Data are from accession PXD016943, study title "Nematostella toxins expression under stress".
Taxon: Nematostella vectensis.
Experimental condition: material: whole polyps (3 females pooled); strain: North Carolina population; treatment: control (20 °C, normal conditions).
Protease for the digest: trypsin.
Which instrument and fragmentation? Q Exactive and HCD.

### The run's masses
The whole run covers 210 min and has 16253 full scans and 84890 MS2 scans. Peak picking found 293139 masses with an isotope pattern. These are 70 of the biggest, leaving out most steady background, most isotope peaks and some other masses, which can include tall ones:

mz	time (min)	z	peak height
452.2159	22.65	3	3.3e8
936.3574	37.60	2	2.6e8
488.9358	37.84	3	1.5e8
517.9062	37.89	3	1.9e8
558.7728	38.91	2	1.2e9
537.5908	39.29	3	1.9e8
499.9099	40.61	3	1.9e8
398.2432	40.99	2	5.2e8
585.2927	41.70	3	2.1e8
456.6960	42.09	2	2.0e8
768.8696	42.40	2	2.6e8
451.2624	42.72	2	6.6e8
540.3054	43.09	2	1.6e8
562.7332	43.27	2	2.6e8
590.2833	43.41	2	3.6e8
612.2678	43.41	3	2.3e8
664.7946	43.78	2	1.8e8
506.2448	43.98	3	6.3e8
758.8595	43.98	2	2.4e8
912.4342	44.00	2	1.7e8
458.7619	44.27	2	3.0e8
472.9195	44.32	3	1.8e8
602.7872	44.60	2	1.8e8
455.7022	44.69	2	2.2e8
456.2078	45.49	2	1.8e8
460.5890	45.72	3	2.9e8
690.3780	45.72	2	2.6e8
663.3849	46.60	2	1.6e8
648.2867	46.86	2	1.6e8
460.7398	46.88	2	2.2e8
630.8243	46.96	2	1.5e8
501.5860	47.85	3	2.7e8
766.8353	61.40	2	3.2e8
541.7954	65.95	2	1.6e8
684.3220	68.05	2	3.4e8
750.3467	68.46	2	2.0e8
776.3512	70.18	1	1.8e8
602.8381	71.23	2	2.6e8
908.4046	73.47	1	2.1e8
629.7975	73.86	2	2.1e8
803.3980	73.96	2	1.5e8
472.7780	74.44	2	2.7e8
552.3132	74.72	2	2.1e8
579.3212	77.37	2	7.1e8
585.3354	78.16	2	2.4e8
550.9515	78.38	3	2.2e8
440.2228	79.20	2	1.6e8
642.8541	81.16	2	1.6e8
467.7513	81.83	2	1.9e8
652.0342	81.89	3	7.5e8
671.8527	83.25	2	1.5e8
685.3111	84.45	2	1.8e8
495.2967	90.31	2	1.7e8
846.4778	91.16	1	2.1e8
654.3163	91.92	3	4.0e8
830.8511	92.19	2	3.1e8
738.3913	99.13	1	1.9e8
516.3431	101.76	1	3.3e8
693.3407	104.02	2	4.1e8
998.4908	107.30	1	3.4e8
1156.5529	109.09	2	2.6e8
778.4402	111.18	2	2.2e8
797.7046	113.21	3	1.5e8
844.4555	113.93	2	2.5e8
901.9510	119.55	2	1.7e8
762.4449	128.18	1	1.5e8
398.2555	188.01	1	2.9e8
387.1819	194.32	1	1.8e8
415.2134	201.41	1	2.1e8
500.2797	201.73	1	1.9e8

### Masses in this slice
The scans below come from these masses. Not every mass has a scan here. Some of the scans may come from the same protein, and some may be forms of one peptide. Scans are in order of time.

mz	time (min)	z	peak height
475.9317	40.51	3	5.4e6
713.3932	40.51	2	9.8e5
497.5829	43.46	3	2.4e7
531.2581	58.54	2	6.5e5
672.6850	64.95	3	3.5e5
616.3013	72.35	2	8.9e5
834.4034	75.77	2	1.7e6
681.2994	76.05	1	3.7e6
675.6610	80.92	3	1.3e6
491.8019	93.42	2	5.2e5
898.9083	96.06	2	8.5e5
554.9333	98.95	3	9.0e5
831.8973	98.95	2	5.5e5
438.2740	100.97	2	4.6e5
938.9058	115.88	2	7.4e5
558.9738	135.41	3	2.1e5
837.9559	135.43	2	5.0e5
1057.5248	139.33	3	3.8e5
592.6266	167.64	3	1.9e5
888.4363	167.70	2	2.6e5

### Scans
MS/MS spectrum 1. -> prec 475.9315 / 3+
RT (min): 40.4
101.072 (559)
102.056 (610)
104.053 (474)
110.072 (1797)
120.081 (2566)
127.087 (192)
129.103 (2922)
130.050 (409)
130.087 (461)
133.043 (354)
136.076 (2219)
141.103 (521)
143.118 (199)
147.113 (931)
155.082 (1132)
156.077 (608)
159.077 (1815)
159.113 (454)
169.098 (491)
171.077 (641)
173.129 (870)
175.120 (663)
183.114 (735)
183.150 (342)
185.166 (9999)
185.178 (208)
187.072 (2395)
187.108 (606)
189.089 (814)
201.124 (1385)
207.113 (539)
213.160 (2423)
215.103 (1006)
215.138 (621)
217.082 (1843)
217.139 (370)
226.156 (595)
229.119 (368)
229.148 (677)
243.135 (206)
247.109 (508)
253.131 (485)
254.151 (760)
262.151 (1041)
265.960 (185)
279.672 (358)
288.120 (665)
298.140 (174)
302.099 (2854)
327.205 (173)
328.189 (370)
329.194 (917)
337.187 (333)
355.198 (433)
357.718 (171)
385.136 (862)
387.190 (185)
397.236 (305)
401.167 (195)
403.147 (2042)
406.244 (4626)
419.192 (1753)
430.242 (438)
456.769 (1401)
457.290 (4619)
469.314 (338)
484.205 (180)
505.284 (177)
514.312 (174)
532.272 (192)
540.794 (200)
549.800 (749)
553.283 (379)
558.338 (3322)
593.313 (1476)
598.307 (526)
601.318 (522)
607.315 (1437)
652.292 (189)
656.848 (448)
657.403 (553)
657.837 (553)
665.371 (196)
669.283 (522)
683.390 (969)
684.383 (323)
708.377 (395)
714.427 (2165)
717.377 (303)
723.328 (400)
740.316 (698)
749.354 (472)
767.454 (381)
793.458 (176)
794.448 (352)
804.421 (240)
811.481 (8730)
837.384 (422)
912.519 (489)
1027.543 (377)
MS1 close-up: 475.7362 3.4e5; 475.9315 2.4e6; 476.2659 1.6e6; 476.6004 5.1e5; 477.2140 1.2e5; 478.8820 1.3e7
What it could be:
1. IVDADTPGVTPGRK - 0.99
Fragment matches: 147.11 y1, 457.29 y4, 229.15 y4²⁺, 558.34 y5, 279.67 y5²⁺, 657.40 y6, 714.43 y7, 357.72 y7²⁺, 811.48 y8, 406.24 y8²⁺, 456.77 y9²⁺, 549.80 y11²⁺, 607.32 y12²⁺, 656.85 y13²⁺, 213.16 b2, 328.19 b3, 129.10 y1-H2O, 130.09 y1-NH3, 794.45 y8-NH3, 397.24 y8-H2O²⁺, 540.79 y11-H2O²⁺, 598.31 y12-H2O²⁺, 185.17 a2, 127.09 int(PG-CO), 155.08 int(PG), 159.08 int(DA-CO), 173.13 int(VT-CO), 183.11 int(VT-H2O), 187.07 int(DA), 187.11 int(VD-CO), 189.09 int(DT-CO), 201.12 int(VT), 215.10 int(VD), 217.08 int(DT), 254.15 int(PGV), 288.12 int(ADT), 302.10 int(DAD), 355.20 int(TPGV), 401.17 int(VDAD), 403.15 int(DADT)

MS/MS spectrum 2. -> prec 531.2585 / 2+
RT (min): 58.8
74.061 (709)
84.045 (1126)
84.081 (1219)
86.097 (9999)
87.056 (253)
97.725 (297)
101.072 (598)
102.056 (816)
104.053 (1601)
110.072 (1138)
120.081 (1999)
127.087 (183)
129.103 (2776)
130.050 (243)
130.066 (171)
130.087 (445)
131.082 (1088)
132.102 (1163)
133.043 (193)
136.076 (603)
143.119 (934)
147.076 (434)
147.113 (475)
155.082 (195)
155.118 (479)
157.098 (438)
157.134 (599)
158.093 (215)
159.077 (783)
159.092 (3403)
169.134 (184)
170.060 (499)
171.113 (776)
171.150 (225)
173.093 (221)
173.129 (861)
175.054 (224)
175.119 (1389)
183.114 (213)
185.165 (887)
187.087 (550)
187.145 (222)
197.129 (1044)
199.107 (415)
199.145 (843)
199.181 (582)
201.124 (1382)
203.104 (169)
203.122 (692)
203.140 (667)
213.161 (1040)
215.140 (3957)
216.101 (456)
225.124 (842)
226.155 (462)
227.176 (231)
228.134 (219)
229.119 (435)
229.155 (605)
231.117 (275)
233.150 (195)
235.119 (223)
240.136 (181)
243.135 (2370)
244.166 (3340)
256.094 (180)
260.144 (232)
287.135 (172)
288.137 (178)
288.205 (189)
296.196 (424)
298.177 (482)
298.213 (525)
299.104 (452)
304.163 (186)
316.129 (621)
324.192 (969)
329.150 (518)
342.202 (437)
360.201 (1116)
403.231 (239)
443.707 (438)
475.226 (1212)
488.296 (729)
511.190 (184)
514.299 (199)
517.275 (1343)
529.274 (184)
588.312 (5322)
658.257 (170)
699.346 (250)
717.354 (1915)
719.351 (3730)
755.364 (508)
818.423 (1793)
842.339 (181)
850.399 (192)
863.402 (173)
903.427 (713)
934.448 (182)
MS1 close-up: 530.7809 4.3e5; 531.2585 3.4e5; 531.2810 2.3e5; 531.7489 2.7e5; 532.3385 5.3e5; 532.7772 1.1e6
What it could be:
1. SAWEIDQGR - 0.99
Fragment matches: 175.12 y1, 360.20 y3, 475.23 y4, 588.31 y5, 717.35 y6, 903.43 y7, 159.08 b2, 158.09 y1-NH3, 699.35 y6-H2O, 443.71 y7-NH3²⁺, 131.08 a2, 84.05 imm(E-H2O), 86.10 imm(L/I), 101.07 imm(Q), 102.06 imm(E), 159.09 imm(W)

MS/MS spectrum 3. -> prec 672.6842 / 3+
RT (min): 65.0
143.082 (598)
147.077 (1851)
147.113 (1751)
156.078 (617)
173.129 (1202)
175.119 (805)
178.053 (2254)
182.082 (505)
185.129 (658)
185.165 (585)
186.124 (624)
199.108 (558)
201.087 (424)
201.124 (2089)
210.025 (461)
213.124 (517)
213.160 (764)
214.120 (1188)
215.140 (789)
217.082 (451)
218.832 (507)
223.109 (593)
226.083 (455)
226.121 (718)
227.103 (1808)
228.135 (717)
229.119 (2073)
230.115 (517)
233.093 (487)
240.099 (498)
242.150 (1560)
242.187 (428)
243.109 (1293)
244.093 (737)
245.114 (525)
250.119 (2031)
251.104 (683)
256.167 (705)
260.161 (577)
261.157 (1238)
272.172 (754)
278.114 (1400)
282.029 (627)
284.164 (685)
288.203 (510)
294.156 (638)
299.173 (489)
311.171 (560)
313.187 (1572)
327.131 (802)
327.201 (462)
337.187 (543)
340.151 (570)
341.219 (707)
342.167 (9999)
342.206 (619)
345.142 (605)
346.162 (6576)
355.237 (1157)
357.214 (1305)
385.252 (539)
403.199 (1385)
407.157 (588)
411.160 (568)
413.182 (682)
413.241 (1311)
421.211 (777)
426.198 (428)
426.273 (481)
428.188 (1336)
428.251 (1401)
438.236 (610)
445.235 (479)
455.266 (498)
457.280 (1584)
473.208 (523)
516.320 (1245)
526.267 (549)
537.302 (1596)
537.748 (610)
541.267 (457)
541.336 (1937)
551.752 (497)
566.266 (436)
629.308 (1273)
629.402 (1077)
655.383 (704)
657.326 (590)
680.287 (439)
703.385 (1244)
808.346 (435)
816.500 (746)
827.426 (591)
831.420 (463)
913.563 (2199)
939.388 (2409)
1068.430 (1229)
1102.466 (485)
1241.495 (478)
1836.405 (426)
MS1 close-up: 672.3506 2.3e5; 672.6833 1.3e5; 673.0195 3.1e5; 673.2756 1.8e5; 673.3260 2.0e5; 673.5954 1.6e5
What it could be:
1. AAEHDKTGEYPWEIIKK via the M+1 peak - 0.75
2. anything else - 0.25
Fragment matches: 147.11 y1, 816.50 y6, 457.28 y7²⁺, 143.08 b2

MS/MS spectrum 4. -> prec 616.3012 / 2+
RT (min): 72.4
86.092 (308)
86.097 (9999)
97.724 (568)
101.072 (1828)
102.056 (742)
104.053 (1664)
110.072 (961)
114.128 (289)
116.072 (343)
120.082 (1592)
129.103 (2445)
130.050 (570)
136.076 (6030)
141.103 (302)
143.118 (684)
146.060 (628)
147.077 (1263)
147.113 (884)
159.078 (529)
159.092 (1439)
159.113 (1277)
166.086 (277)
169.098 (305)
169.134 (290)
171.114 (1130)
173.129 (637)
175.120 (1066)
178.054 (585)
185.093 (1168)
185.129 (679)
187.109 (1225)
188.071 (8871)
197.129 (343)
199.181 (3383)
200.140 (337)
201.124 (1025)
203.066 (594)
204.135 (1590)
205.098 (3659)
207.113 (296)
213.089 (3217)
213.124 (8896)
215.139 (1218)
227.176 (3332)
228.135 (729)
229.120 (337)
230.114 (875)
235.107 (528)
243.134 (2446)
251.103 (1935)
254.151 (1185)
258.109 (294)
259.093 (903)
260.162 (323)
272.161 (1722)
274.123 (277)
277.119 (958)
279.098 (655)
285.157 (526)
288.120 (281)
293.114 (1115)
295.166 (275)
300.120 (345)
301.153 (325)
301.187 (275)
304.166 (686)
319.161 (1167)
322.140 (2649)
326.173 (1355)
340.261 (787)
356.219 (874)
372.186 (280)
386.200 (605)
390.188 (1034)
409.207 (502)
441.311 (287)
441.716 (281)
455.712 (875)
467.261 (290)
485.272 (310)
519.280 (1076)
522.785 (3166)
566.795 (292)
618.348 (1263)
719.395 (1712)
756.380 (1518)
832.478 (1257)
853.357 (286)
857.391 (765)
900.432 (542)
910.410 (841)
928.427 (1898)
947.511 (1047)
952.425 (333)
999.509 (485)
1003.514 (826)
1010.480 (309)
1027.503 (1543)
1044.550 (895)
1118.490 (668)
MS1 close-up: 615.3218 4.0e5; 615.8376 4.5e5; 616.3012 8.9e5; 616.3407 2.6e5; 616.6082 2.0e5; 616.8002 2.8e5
What it could be:
1. LGTYNGHGGAVW - 0.75
2. anything else - 0.25
Fragment matches: 205.10 y1, 304.17 y2, 1118.49 y11, 171.11 b2, 272.16 b3, 857.39 b9, 928.43 b10, 1027.50 b11, 254.15 b3-H2O, 910.41 b10-H2O, 455.71 b10-H2O²⁺, 1010.48 b11-NH3, 143.12 a2, 900.43 a10, 999.51 a11, 228.14 int(GAV), 285.16 int(GGAV), 322.14 int(GTY), 86.10 imm(L/I), 110.07 imm(H), 136.08 imm(Y), 159.09 imm(W)

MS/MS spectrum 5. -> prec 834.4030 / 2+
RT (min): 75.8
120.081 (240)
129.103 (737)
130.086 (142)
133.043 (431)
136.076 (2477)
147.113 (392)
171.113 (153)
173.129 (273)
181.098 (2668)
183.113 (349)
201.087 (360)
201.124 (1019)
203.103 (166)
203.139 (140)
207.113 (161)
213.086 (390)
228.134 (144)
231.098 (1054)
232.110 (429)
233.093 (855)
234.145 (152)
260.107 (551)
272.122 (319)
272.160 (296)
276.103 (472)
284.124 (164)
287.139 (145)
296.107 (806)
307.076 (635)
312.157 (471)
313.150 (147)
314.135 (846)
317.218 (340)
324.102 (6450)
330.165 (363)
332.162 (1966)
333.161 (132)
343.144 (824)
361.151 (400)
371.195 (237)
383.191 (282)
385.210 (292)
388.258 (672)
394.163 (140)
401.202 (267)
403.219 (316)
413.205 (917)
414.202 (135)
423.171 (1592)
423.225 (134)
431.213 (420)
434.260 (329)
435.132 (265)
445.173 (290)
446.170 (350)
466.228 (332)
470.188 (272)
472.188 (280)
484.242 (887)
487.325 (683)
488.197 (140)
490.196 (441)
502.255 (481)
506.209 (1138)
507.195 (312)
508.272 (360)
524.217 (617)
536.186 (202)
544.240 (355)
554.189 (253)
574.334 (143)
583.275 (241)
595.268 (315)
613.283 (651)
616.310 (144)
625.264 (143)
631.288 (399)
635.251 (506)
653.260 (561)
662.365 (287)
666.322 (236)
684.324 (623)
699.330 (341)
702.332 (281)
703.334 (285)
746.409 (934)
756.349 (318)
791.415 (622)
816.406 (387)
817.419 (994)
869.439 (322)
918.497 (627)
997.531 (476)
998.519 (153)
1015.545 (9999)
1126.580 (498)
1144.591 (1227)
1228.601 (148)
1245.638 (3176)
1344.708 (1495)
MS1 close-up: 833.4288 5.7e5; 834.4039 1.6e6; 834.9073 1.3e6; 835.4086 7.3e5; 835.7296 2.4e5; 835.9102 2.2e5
What it could be:
1. YC[+57.0215]VTEPTAGSDVAGIK - 0.99
Fragment matches: 147.11 y1, 317.22 y3, 388.26 y4, 487.33 y5, 746.41 y8, 918.50 y10, 1015.55 y11, 508.27 y11²⁺, 1144.59 y12, 1245.64 y13, 1344.71 y14, 324.10 b2, 423.17 b3, 524.22 b4, 653.26 b5, 129.10 y1-H2O, 130.09 y1-NH3, 997.53 y11-H2O, 998.52 y11-NH3, 1126.58 y12-H2O, 1228.60 y13-NH3, 506.21 b4-H2O, 635.25 b5-H2O, 296.11 a2, 625.26 a5, 171.11 int(VA), 173.13 int(VT-CO), 183.11 int(VT-H2O), 201.12 int(VT), 203.10 int(TE-CO), 213.09 int(TE-H2O), 228.13 int(VAG), 231.10 int(TE), 232.11 int(C[+57.0215]V-CO), 260.11 int(C[+57.0215]V), 312.16 int(VTE-H2O), 330.17 int(VTE), 414.20 int(PTAGS), 490.20 int(C[+57.0215]VTE), 133.04 imm(C(cam)), 136.08 imm(Y)

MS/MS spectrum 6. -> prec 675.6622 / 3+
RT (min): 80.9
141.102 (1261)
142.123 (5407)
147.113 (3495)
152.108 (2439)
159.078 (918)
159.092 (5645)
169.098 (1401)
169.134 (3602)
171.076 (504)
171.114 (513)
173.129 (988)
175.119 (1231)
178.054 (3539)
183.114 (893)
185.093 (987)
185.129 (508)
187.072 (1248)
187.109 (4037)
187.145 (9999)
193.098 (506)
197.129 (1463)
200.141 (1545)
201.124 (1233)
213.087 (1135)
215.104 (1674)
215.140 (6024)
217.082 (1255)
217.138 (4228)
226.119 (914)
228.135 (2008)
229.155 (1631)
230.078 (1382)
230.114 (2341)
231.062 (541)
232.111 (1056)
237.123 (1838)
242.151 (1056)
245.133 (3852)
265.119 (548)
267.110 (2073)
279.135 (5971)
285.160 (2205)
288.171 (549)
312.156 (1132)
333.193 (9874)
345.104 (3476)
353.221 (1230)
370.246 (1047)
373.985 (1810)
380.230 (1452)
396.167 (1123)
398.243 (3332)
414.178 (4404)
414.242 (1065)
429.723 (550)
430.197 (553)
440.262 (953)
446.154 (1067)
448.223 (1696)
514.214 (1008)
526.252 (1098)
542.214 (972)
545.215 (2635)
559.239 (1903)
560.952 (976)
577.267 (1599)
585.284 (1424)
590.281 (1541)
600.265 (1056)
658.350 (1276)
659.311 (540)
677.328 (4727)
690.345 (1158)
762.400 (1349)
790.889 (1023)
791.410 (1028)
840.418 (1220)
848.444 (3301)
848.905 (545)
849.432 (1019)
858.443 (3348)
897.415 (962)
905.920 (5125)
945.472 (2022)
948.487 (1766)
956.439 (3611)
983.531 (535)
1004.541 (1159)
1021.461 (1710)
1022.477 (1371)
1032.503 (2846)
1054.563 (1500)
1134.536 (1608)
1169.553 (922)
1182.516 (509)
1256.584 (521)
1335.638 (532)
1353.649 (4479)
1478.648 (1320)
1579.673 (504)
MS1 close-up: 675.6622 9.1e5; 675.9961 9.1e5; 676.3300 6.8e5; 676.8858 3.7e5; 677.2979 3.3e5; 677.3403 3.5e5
What it could be:
1. LTDDNLPSHSSPALEDWK - 0.99
Fragment matches: 147.11 y1, 333.19 y2, 448.22 y3, 577.27 y4, 690.35 y5, 858.44 y7, 429.72 y7²⁺, 945.47 y8, 1032.50 y9, 1169.55 y10, 585.28 y10²⁺, 1256.58 y11, 1353.65 y12, 677.33 y12²⁺, 790.89 y14²⁺, 905.92 y16²⁺, 956.44 y17²⁺, 215.14 b2, 559.24 b5, 840.42 y7-H2O, 897.42 y16-NH3²⁺, 197.13 b2-H2O, 312.16 b3-H2O, 542.21 b5-NH3, 659.31 b13-H2O²⁺, 187.15 a2, 345.10 int(DDN), 446.15 int(TDDN), 526.25 int(PALED), 159.09 imm(W)

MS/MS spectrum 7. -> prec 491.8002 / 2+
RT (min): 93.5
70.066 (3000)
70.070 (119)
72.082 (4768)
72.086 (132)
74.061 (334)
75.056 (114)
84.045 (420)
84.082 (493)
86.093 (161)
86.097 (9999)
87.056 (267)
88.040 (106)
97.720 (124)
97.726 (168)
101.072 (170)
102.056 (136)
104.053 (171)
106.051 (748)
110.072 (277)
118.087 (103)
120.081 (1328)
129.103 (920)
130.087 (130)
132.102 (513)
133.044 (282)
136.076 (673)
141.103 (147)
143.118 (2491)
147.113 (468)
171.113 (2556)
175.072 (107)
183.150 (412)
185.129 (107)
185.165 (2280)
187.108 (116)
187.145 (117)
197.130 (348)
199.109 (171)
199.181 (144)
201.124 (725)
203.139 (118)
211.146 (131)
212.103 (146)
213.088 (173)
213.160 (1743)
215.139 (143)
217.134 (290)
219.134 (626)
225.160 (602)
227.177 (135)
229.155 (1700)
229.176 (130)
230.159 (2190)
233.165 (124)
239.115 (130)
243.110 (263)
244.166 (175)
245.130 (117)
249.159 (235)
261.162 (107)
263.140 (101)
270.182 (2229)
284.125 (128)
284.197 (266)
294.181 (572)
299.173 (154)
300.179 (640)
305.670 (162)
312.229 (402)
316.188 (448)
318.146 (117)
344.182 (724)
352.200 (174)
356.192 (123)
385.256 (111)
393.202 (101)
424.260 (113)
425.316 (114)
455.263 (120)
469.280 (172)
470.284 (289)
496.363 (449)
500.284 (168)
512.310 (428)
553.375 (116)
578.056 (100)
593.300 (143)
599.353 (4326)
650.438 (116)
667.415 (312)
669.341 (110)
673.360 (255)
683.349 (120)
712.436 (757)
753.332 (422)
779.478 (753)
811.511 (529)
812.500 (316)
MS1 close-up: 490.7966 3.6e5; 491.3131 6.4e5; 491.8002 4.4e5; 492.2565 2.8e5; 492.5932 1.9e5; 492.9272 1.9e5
What it could be:
1. LVVIQNPTV - 0.70
2. anything else - 0.30
Fragment matches: 118.09 y1, 219.13 y2, 316.19 y3, 213.16 b2, 312.23 b3, 425.32 b4, 553.38 b5, 667.42 b6, 201.12 y2-H2O, 185.17 a2, 356.19 int(IQN), 455.26 int(VIQN), 70.07 imm(P), 72.08 imm(V), 74.06 imm(T), 84.05 imm(Q-NH3), 86.10 imm(L/I), 87.06 imm(N), 101.07 imm(Q)

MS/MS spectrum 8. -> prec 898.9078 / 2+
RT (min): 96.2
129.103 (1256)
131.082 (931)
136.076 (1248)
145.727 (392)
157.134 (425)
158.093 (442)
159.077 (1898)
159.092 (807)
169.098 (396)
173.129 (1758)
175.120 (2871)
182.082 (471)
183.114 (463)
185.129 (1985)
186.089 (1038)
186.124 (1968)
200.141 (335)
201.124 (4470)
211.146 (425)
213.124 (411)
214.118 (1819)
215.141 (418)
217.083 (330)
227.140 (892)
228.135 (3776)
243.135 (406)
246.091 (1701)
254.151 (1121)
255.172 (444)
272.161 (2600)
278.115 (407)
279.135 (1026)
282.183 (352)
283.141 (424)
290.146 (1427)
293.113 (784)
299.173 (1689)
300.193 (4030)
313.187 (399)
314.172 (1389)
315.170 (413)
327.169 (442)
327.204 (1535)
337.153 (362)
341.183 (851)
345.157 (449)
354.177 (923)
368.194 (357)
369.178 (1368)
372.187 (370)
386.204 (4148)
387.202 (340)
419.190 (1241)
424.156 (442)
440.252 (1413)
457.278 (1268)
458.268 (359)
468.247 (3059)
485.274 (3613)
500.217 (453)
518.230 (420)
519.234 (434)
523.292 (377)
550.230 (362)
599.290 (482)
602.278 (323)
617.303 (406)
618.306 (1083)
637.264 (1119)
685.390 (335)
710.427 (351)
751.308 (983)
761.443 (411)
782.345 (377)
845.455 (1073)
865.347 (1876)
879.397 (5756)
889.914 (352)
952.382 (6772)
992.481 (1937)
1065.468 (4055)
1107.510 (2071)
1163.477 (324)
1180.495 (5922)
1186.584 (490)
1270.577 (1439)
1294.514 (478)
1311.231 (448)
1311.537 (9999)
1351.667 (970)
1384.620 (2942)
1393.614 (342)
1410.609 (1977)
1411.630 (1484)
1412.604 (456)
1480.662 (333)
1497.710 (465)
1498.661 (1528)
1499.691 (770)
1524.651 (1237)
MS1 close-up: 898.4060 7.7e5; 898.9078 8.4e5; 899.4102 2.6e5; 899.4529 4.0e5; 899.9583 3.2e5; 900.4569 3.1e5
What it could be:
1. SALNVMDLSNNSMEDR via the M+1 peak - 0.99
Fragment matches: 175.12 y1, 290.15 y2, 419.19 y3, 550.23 y4, 637.26 y5, 751.31 y6, 865.35 y7, 952.38 y8, 1065.47 y9, 1180.50 y10, 1311.54 y11, 1410.61 y12, 1524.65 y13, 159.08 b2, 272.16 b3, 386.20 b4, 485.27 b5, 158.09 y1-NH3, 1163.48 y10-NH3, 1294.51 y11-NH3, 254.15 b3-H2O, 368.19 b4-H2O, 369.18 b4-NH3, 468.25 b5-NH3, 599.29 b6-NH3, 131.08 a2, 457.28 a5, 157.13 int(AL-CO), 173.13 int(LS-CO), 183.11 int(LS-H2O), 185.13 int(AL), 186.12 int(NV-CO), 200.14 int(LN-CO), 201.12 int(LS), 214.12 int(NV), 228.14 int(LN), 299.17 int(ALN), 315.17 int(LSN), 327.20 int(LNV)

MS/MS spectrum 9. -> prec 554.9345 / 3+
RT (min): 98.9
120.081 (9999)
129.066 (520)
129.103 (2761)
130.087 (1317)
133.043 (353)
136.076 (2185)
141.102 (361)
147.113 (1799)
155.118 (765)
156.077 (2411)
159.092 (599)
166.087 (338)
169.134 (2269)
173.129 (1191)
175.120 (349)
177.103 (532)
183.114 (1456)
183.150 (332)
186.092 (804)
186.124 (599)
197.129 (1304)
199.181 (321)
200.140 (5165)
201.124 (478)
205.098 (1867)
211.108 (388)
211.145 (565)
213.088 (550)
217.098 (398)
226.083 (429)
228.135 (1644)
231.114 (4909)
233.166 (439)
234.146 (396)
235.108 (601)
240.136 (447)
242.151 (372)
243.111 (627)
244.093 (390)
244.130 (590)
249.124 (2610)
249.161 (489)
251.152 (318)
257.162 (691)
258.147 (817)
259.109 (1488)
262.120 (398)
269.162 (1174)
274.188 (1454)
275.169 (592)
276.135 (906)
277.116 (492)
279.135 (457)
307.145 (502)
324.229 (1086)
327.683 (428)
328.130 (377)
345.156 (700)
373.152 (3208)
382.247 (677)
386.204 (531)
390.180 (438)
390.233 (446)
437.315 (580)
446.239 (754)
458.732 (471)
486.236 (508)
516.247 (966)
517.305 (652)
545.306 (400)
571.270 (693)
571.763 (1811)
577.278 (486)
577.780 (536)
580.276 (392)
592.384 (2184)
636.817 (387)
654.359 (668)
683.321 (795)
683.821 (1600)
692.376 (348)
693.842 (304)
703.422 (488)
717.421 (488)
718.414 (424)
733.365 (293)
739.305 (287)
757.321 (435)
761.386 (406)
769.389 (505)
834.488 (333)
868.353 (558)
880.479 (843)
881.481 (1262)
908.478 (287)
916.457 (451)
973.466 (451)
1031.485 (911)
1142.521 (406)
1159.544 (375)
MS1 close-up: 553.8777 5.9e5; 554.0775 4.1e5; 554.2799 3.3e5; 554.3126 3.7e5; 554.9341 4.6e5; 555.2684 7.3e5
What it could be:
1. EFNLQDFDHLEQK - 0.99
Fragment matches: 147.11 y1, 275.17 y2, 517.31 y4, 654.36 y5, 327.68 y5²⁺, 769.39 y6, 916.46 y7, 458.73 y7²⁺, 1031.49 y8, 516.25 y8²⁺, 1159.54 y9, 580.28 y9²⁺, 636.82 y10²⁺, 693.84 y11²⁺, 277.12 b2, 129.10 y1-H2O, 130.09 y1-NH3, 257.16 y2-H2O, 258.15 y2-NH3, 386.20 y3-H2O, 1142.52 y9-NH3, 571.27 y9-H2O²⁺, 571.76 y9-NH3²⁺, 259.11 b2-H2O, 373.15 b3-H2O, 486.24 b4-H2O, 249.12 a2, 120.08 imm(F)

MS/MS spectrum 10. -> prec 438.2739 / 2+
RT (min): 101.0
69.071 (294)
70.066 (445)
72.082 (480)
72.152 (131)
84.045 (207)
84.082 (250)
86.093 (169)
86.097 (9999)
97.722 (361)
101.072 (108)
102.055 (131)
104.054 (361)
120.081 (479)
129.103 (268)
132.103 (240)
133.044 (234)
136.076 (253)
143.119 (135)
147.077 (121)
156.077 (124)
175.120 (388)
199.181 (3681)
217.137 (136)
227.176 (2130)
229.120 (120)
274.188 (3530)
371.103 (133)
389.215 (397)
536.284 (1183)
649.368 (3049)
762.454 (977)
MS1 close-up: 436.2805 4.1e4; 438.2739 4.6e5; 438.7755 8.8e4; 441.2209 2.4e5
What it could be:
1. ILIFDVR - 0.99
Fragment matches: 175.12 y1, 274.19 y2, 389.22 y3, 536.28 y4, 649.37 y5, 762.45 y6, 227.18 b2, 199.18 a2, 72.08 imm(V), 86.10 imm(L/I), 120.08 imm(F)

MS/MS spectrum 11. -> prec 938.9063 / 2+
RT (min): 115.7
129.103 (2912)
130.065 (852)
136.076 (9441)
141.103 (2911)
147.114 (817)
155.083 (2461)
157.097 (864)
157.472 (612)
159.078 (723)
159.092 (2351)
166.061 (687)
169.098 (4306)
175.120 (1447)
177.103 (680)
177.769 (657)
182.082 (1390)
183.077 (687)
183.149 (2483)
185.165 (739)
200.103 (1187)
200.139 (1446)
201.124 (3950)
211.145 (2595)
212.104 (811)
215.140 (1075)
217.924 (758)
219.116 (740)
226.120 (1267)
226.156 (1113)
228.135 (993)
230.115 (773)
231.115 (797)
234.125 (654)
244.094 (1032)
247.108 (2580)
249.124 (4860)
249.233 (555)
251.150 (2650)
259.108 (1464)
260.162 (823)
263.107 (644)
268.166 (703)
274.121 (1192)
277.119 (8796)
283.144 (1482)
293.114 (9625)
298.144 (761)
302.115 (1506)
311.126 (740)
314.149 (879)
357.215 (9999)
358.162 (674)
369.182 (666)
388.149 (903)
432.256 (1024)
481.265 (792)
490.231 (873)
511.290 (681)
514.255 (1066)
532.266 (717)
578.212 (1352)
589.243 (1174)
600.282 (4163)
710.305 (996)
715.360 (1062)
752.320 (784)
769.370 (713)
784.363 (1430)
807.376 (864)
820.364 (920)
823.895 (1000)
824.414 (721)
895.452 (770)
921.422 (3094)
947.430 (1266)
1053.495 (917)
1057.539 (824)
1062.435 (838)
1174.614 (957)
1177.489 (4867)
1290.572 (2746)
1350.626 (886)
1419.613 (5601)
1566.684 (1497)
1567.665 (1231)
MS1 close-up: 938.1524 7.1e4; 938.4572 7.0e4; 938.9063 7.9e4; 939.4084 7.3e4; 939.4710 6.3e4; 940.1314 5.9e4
What it could be:
1. IHSFDPSYDDIEFEY - 0.99
Fragment matches: 182.08 y1, 311.13 y2, 251.15 b2, 600.28 b5, 784.36 b7, 947.43 b8, 1177.49 b10, 589.24 b10²⁺, 1290.57 b11, 1419.61 b12, 710.31 b12²⁺, 1566.68 b13, 293.11 y2-H2O, 358.16 int(DIE), 578.21 int(PSYDD), 136.08 imm(Y)

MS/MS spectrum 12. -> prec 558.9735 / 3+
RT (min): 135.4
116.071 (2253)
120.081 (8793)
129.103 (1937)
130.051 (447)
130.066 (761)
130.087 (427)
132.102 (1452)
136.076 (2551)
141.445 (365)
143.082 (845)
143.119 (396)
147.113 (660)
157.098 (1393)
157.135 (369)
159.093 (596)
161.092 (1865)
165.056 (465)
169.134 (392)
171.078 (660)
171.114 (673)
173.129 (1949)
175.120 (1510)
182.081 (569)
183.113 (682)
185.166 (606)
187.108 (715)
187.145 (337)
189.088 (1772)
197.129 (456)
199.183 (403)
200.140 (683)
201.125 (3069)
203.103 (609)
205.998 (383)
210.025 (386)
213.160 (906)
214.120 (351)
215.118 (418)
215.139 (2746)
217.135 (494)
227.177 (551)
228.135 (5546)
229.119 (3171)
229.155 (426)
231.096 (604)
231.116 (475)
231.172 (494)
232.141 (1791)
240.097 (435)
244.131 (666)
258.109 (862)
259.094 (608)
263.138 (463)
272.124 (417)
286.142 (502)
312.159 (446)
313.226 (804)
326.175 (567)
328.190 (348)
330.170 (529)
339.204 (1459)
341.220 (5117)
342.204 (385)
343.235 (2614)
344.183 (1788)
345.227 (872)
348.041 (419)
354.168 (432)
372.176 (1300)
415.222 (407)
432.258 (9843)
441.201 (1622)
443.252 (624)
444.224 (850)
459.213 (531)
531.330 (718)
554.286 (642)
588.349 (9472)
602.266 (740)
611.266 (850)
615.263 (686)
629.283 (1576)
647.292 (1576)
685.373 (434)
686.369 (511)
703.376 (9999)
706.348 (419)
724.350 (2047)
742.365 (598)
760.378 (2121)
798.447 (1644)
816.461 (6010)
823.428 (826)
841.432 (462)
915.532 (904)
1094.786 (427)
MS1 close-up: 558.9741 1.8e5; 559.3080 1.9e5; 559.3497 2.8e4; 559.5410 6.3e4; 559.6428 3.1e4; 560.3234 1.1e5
What it could be:
1. STSIEELVLDGVSLGR - 0.99
Fragment matches: 175.12 y1, 232.14 y2, 345.23 y3, 432.26 y4, 531.33 y5, 588.35 y6, 703.38 y7, 816.46 y8, 915.53 y9, 189.09 b2, 647.29 b6, 760.38 b7, 215.12 y2-NH3, 798.45 y8-H2O, 171.08 b2-H2O, 258.11 b3-H2O, 629.28 b6-H2O, 742.37 b7-H2O, 841.43 b8-H2O, 161.09 a2, 129.10 int(GV-CO), 143.12 int(LG-CO), 157.10 int(GV), 171.11 int(LG), 173.13 int(SI-CO), 183.11 int(SI-H2O), 185.17 int(LV-CO), 187.11 int(VS), 201.13 int(SI), 213.16 int(LV), 229.12 int(LD), 231.10 int(EE-CO), 244.13 int(GVS), 259.09 int(EE), 272.12 int(DGV), 286.14 int(LDG), 312.16 int(SIE-H2O), 328.19 int(VLD), 330.17 int(SIE), 342.20 int(ELV), 354.17 int(IEE-H2O), 372.18 int(IEE), 459.21 int(SIEE)

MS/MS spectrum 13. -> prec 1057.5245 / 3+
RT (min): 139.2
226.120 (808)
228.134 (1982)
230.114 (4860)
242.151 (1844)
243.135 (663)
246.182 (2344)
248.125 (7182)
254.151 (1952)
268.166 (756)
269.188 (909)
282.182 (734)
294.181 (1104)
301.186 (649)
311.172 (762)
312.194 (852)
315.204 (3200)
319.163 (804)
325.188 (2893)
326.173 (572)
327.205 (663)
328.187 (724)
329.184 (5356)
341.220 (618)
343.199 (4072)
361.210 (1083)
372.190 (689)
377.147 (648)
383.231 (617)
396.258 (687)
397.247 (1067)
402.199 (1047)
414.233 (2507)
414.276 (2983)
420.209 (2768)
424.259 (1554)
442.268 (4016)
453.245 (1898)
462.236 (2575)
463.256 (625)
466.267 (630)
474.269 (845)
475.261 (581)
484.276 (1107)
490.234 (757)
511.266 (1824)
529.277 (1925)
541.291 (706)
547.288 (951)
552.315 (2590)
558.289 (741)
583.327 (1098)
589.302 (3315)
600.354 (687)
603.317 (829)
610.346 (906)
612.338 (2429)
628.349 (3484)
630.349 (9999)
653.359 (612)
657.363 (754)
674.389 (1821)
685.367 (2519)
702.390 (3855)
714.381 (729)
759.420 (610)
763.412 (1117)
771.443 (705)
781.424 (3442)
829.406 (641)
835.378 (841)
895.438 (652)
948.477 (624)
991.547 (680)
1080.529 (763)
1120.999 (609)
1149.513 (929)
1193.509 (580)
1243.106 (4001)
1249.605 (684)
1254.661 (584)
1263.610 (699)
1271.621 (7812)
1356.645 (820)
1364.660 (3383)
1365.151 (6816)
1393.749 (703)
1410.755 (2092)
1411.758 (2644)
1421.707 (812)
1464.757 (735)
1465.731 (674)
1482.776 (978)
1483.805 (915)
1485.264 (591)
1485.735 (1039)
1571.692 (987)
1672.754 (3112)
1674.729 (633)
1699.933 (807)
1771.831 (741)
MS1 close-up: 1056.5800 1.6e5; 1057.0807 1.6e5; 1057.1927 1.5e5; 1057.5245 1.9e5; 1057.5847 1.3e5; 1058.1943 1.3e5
What it could be:
1. VTAGLWGPLDQFLVTGHENGELC[+57.0215]QWDVK via the M+1 peak - 0.90
Fragment matches: 246.18 y2, 361.21 y3, 547.29 y4, 835.38 y6, 948.48 y7, 1571.69 y13, 1672.75 y14, 1771.83 y15, 1080.53 y18²⁺, 1243.11 y21²⁺, 1271.62 y22²⁺, 1364.66 y23²⁺, 329.18 b4, 442.27 b5, 628.35 b6, 685.37 b7, 343.20 y3-H2O, 529.28 y4-H2O, 254.15 b3-H2O, 311.17 b4-H2O, 424.26 b5-H2O, 610.35 b6-H2O, 301.19 a4, 414.28 a5, 600.35 a6, 230.11 int(TAG), 242.15 int(AGL), 268.17 int(GPL), 326.17 int(PLD), 714.38 int(PLDQFL), 1365.15 y23²⁺ 13C

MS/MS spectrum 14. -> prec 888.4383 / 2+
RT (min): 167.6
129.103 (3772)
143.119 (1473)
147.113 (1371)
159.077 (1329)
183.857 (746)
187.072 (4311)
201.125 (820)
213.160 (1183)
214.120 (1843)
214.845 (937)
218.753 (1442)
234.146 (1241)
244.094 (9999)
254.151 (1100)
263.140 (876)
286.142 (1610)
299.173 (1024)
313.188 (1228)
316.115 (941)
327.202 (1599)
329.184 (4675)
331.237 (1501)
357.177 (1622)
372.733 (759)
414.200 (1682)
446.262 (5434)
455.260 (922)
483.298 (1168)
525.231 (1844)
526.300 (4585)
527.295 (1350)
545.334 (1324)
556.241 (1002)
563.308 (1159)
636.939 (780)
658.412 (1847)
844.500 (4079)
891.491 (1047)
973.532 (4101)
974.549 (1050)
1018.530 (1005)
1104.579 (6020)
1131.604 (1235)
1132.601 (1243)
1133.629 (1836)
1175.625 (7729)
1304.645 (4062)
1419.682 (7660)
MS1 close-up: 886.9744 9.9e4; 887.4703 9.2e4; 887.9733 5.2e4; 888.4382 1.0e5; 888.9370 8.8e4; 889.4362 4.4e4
What it could be:
1. GEGLDEAMEWLVDALK - 0.99
Fragment matches: 147.11 y1, 331.24 y3, 446.26 y4, 545.33 y5, 658.41 y6, 844.50 y7, 973.53 y8, 1104.58 y9, 1175.63 y10, 1304.65 y11, 1419.68 y12, 187.07 b2, 244.09 b3, 357.18 b4, 129.10 y1-H2O, 159.08 a2, 329.18 a4, 213.16 int(LV), 286.14 int(GLD), 316.12 int(DEA)

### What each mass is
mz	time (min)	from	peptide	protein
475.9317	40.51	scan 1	IVDADTPGVTPGRK	Medium-chain specific acyl-CoA dehydrogenase, mitochondrial (A7SNP7)
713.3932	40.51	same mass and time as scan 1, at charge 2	IVDADTPGVTPGRK	Medium-chain specific acyl-CoA dehydrogenase, mitochondrial (A7SNP7)
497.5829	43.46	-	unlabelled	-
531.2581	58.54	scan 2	SAWEIDQGR	Medium-chain specific acyl-CoA dehydrogenase, mitochondrial (A7SNP7)
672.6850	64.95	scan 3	AAEHDKTGEYPWEIIKK via the M+1 peak (uncertain)	Medium-chain specific acyl-CoA dehydrogenase, mitochondrial (A7SNP7), if the peptide is right
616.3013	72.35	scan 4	LGTYNGHGGAVW (uncertain)	v1g239264, if the peptide is right
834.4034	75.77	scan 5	YC[+57.0215]VTEPTAGSDVAGIK	Medium-chain specific acyl-CoA dehydrogenase, mitochondrial (A7SNP7)
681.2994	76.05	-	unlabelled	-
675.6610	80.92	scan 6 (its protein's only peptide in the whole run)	LTDDNLPSHSSPALEDWK	Peptide-N(4)-(N-acetyl-beta-glucosaminyl)asparagine amidase (A7SSF4) (rests on one peptide)
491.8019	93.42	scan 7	LVVIQNPTV (uncertain)	Dynein light chain roadblock (A7SMZ7), if the peptide is right
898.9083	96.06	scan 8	SALNVMDLSNNSMEDR via the M+1 peak	Uncharacterized protein (A7RHG5)
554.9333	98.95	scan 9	EFNLQDFDHLEQK	Uncharacterized protein (A7RHG5)
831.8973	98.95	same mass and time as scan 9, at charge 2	EFNLQDFDHLEQK	Uncharacterized protein (A7RHG5)
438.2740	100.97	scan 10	ILIFDVR	v1g239264
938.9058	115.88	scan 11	IHSFDPSYDDIEFEY	v1g239264
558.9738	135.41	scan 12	STSIEELVLDGVSLGR	Uncharacterized protein (A7RHG5)
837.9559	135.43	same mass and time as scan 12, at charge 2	STSIEELVLDGVSLGR	Uncharacterized protein (A7RHG5)
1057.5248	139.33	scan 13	VTAGLWGPLDQFLVTGHENGELC[+57.0215]QWDVK via the M+1 peak	v1g239264
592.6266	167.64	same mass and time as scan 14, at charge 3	GEGLDEAMEWLVDALK	ADP-ribosylation factor-like protein 1 (A7S0H8)
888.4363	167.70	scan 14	GEGLDEAMEWLVDALK	ADP-ribosylation factor-like protein 1 (A7S0H8)

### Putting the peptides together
- Scans 1, 2 and 5: 3 peptides of Medium-chain specific acyl-CoA dehydrogenase, mitochondrial (NEMVEDRAFT_v1g125111, A7SNP7). These scans cover residues 127-142, 190-203 and 307-315 of its 392 residues. Scan 3 may belong here too.
- Scans 8, 9 and 12: 3 peptides of Uncharacterized protein (NEMVEDRAFT_v1g81245, A7RHG5). These scans cover residues 32-44, 84-99 and 115-130 of its 131 residues.
- Scans 10, 11 and 13: 3 peptides of Eukaryotic translation initiation factor 3 subunit I (v1g239264, A7RM20). These scans cover residues 122-128, 145-172 and 307-321 of its 321 residues. Scan 4 may belong here too.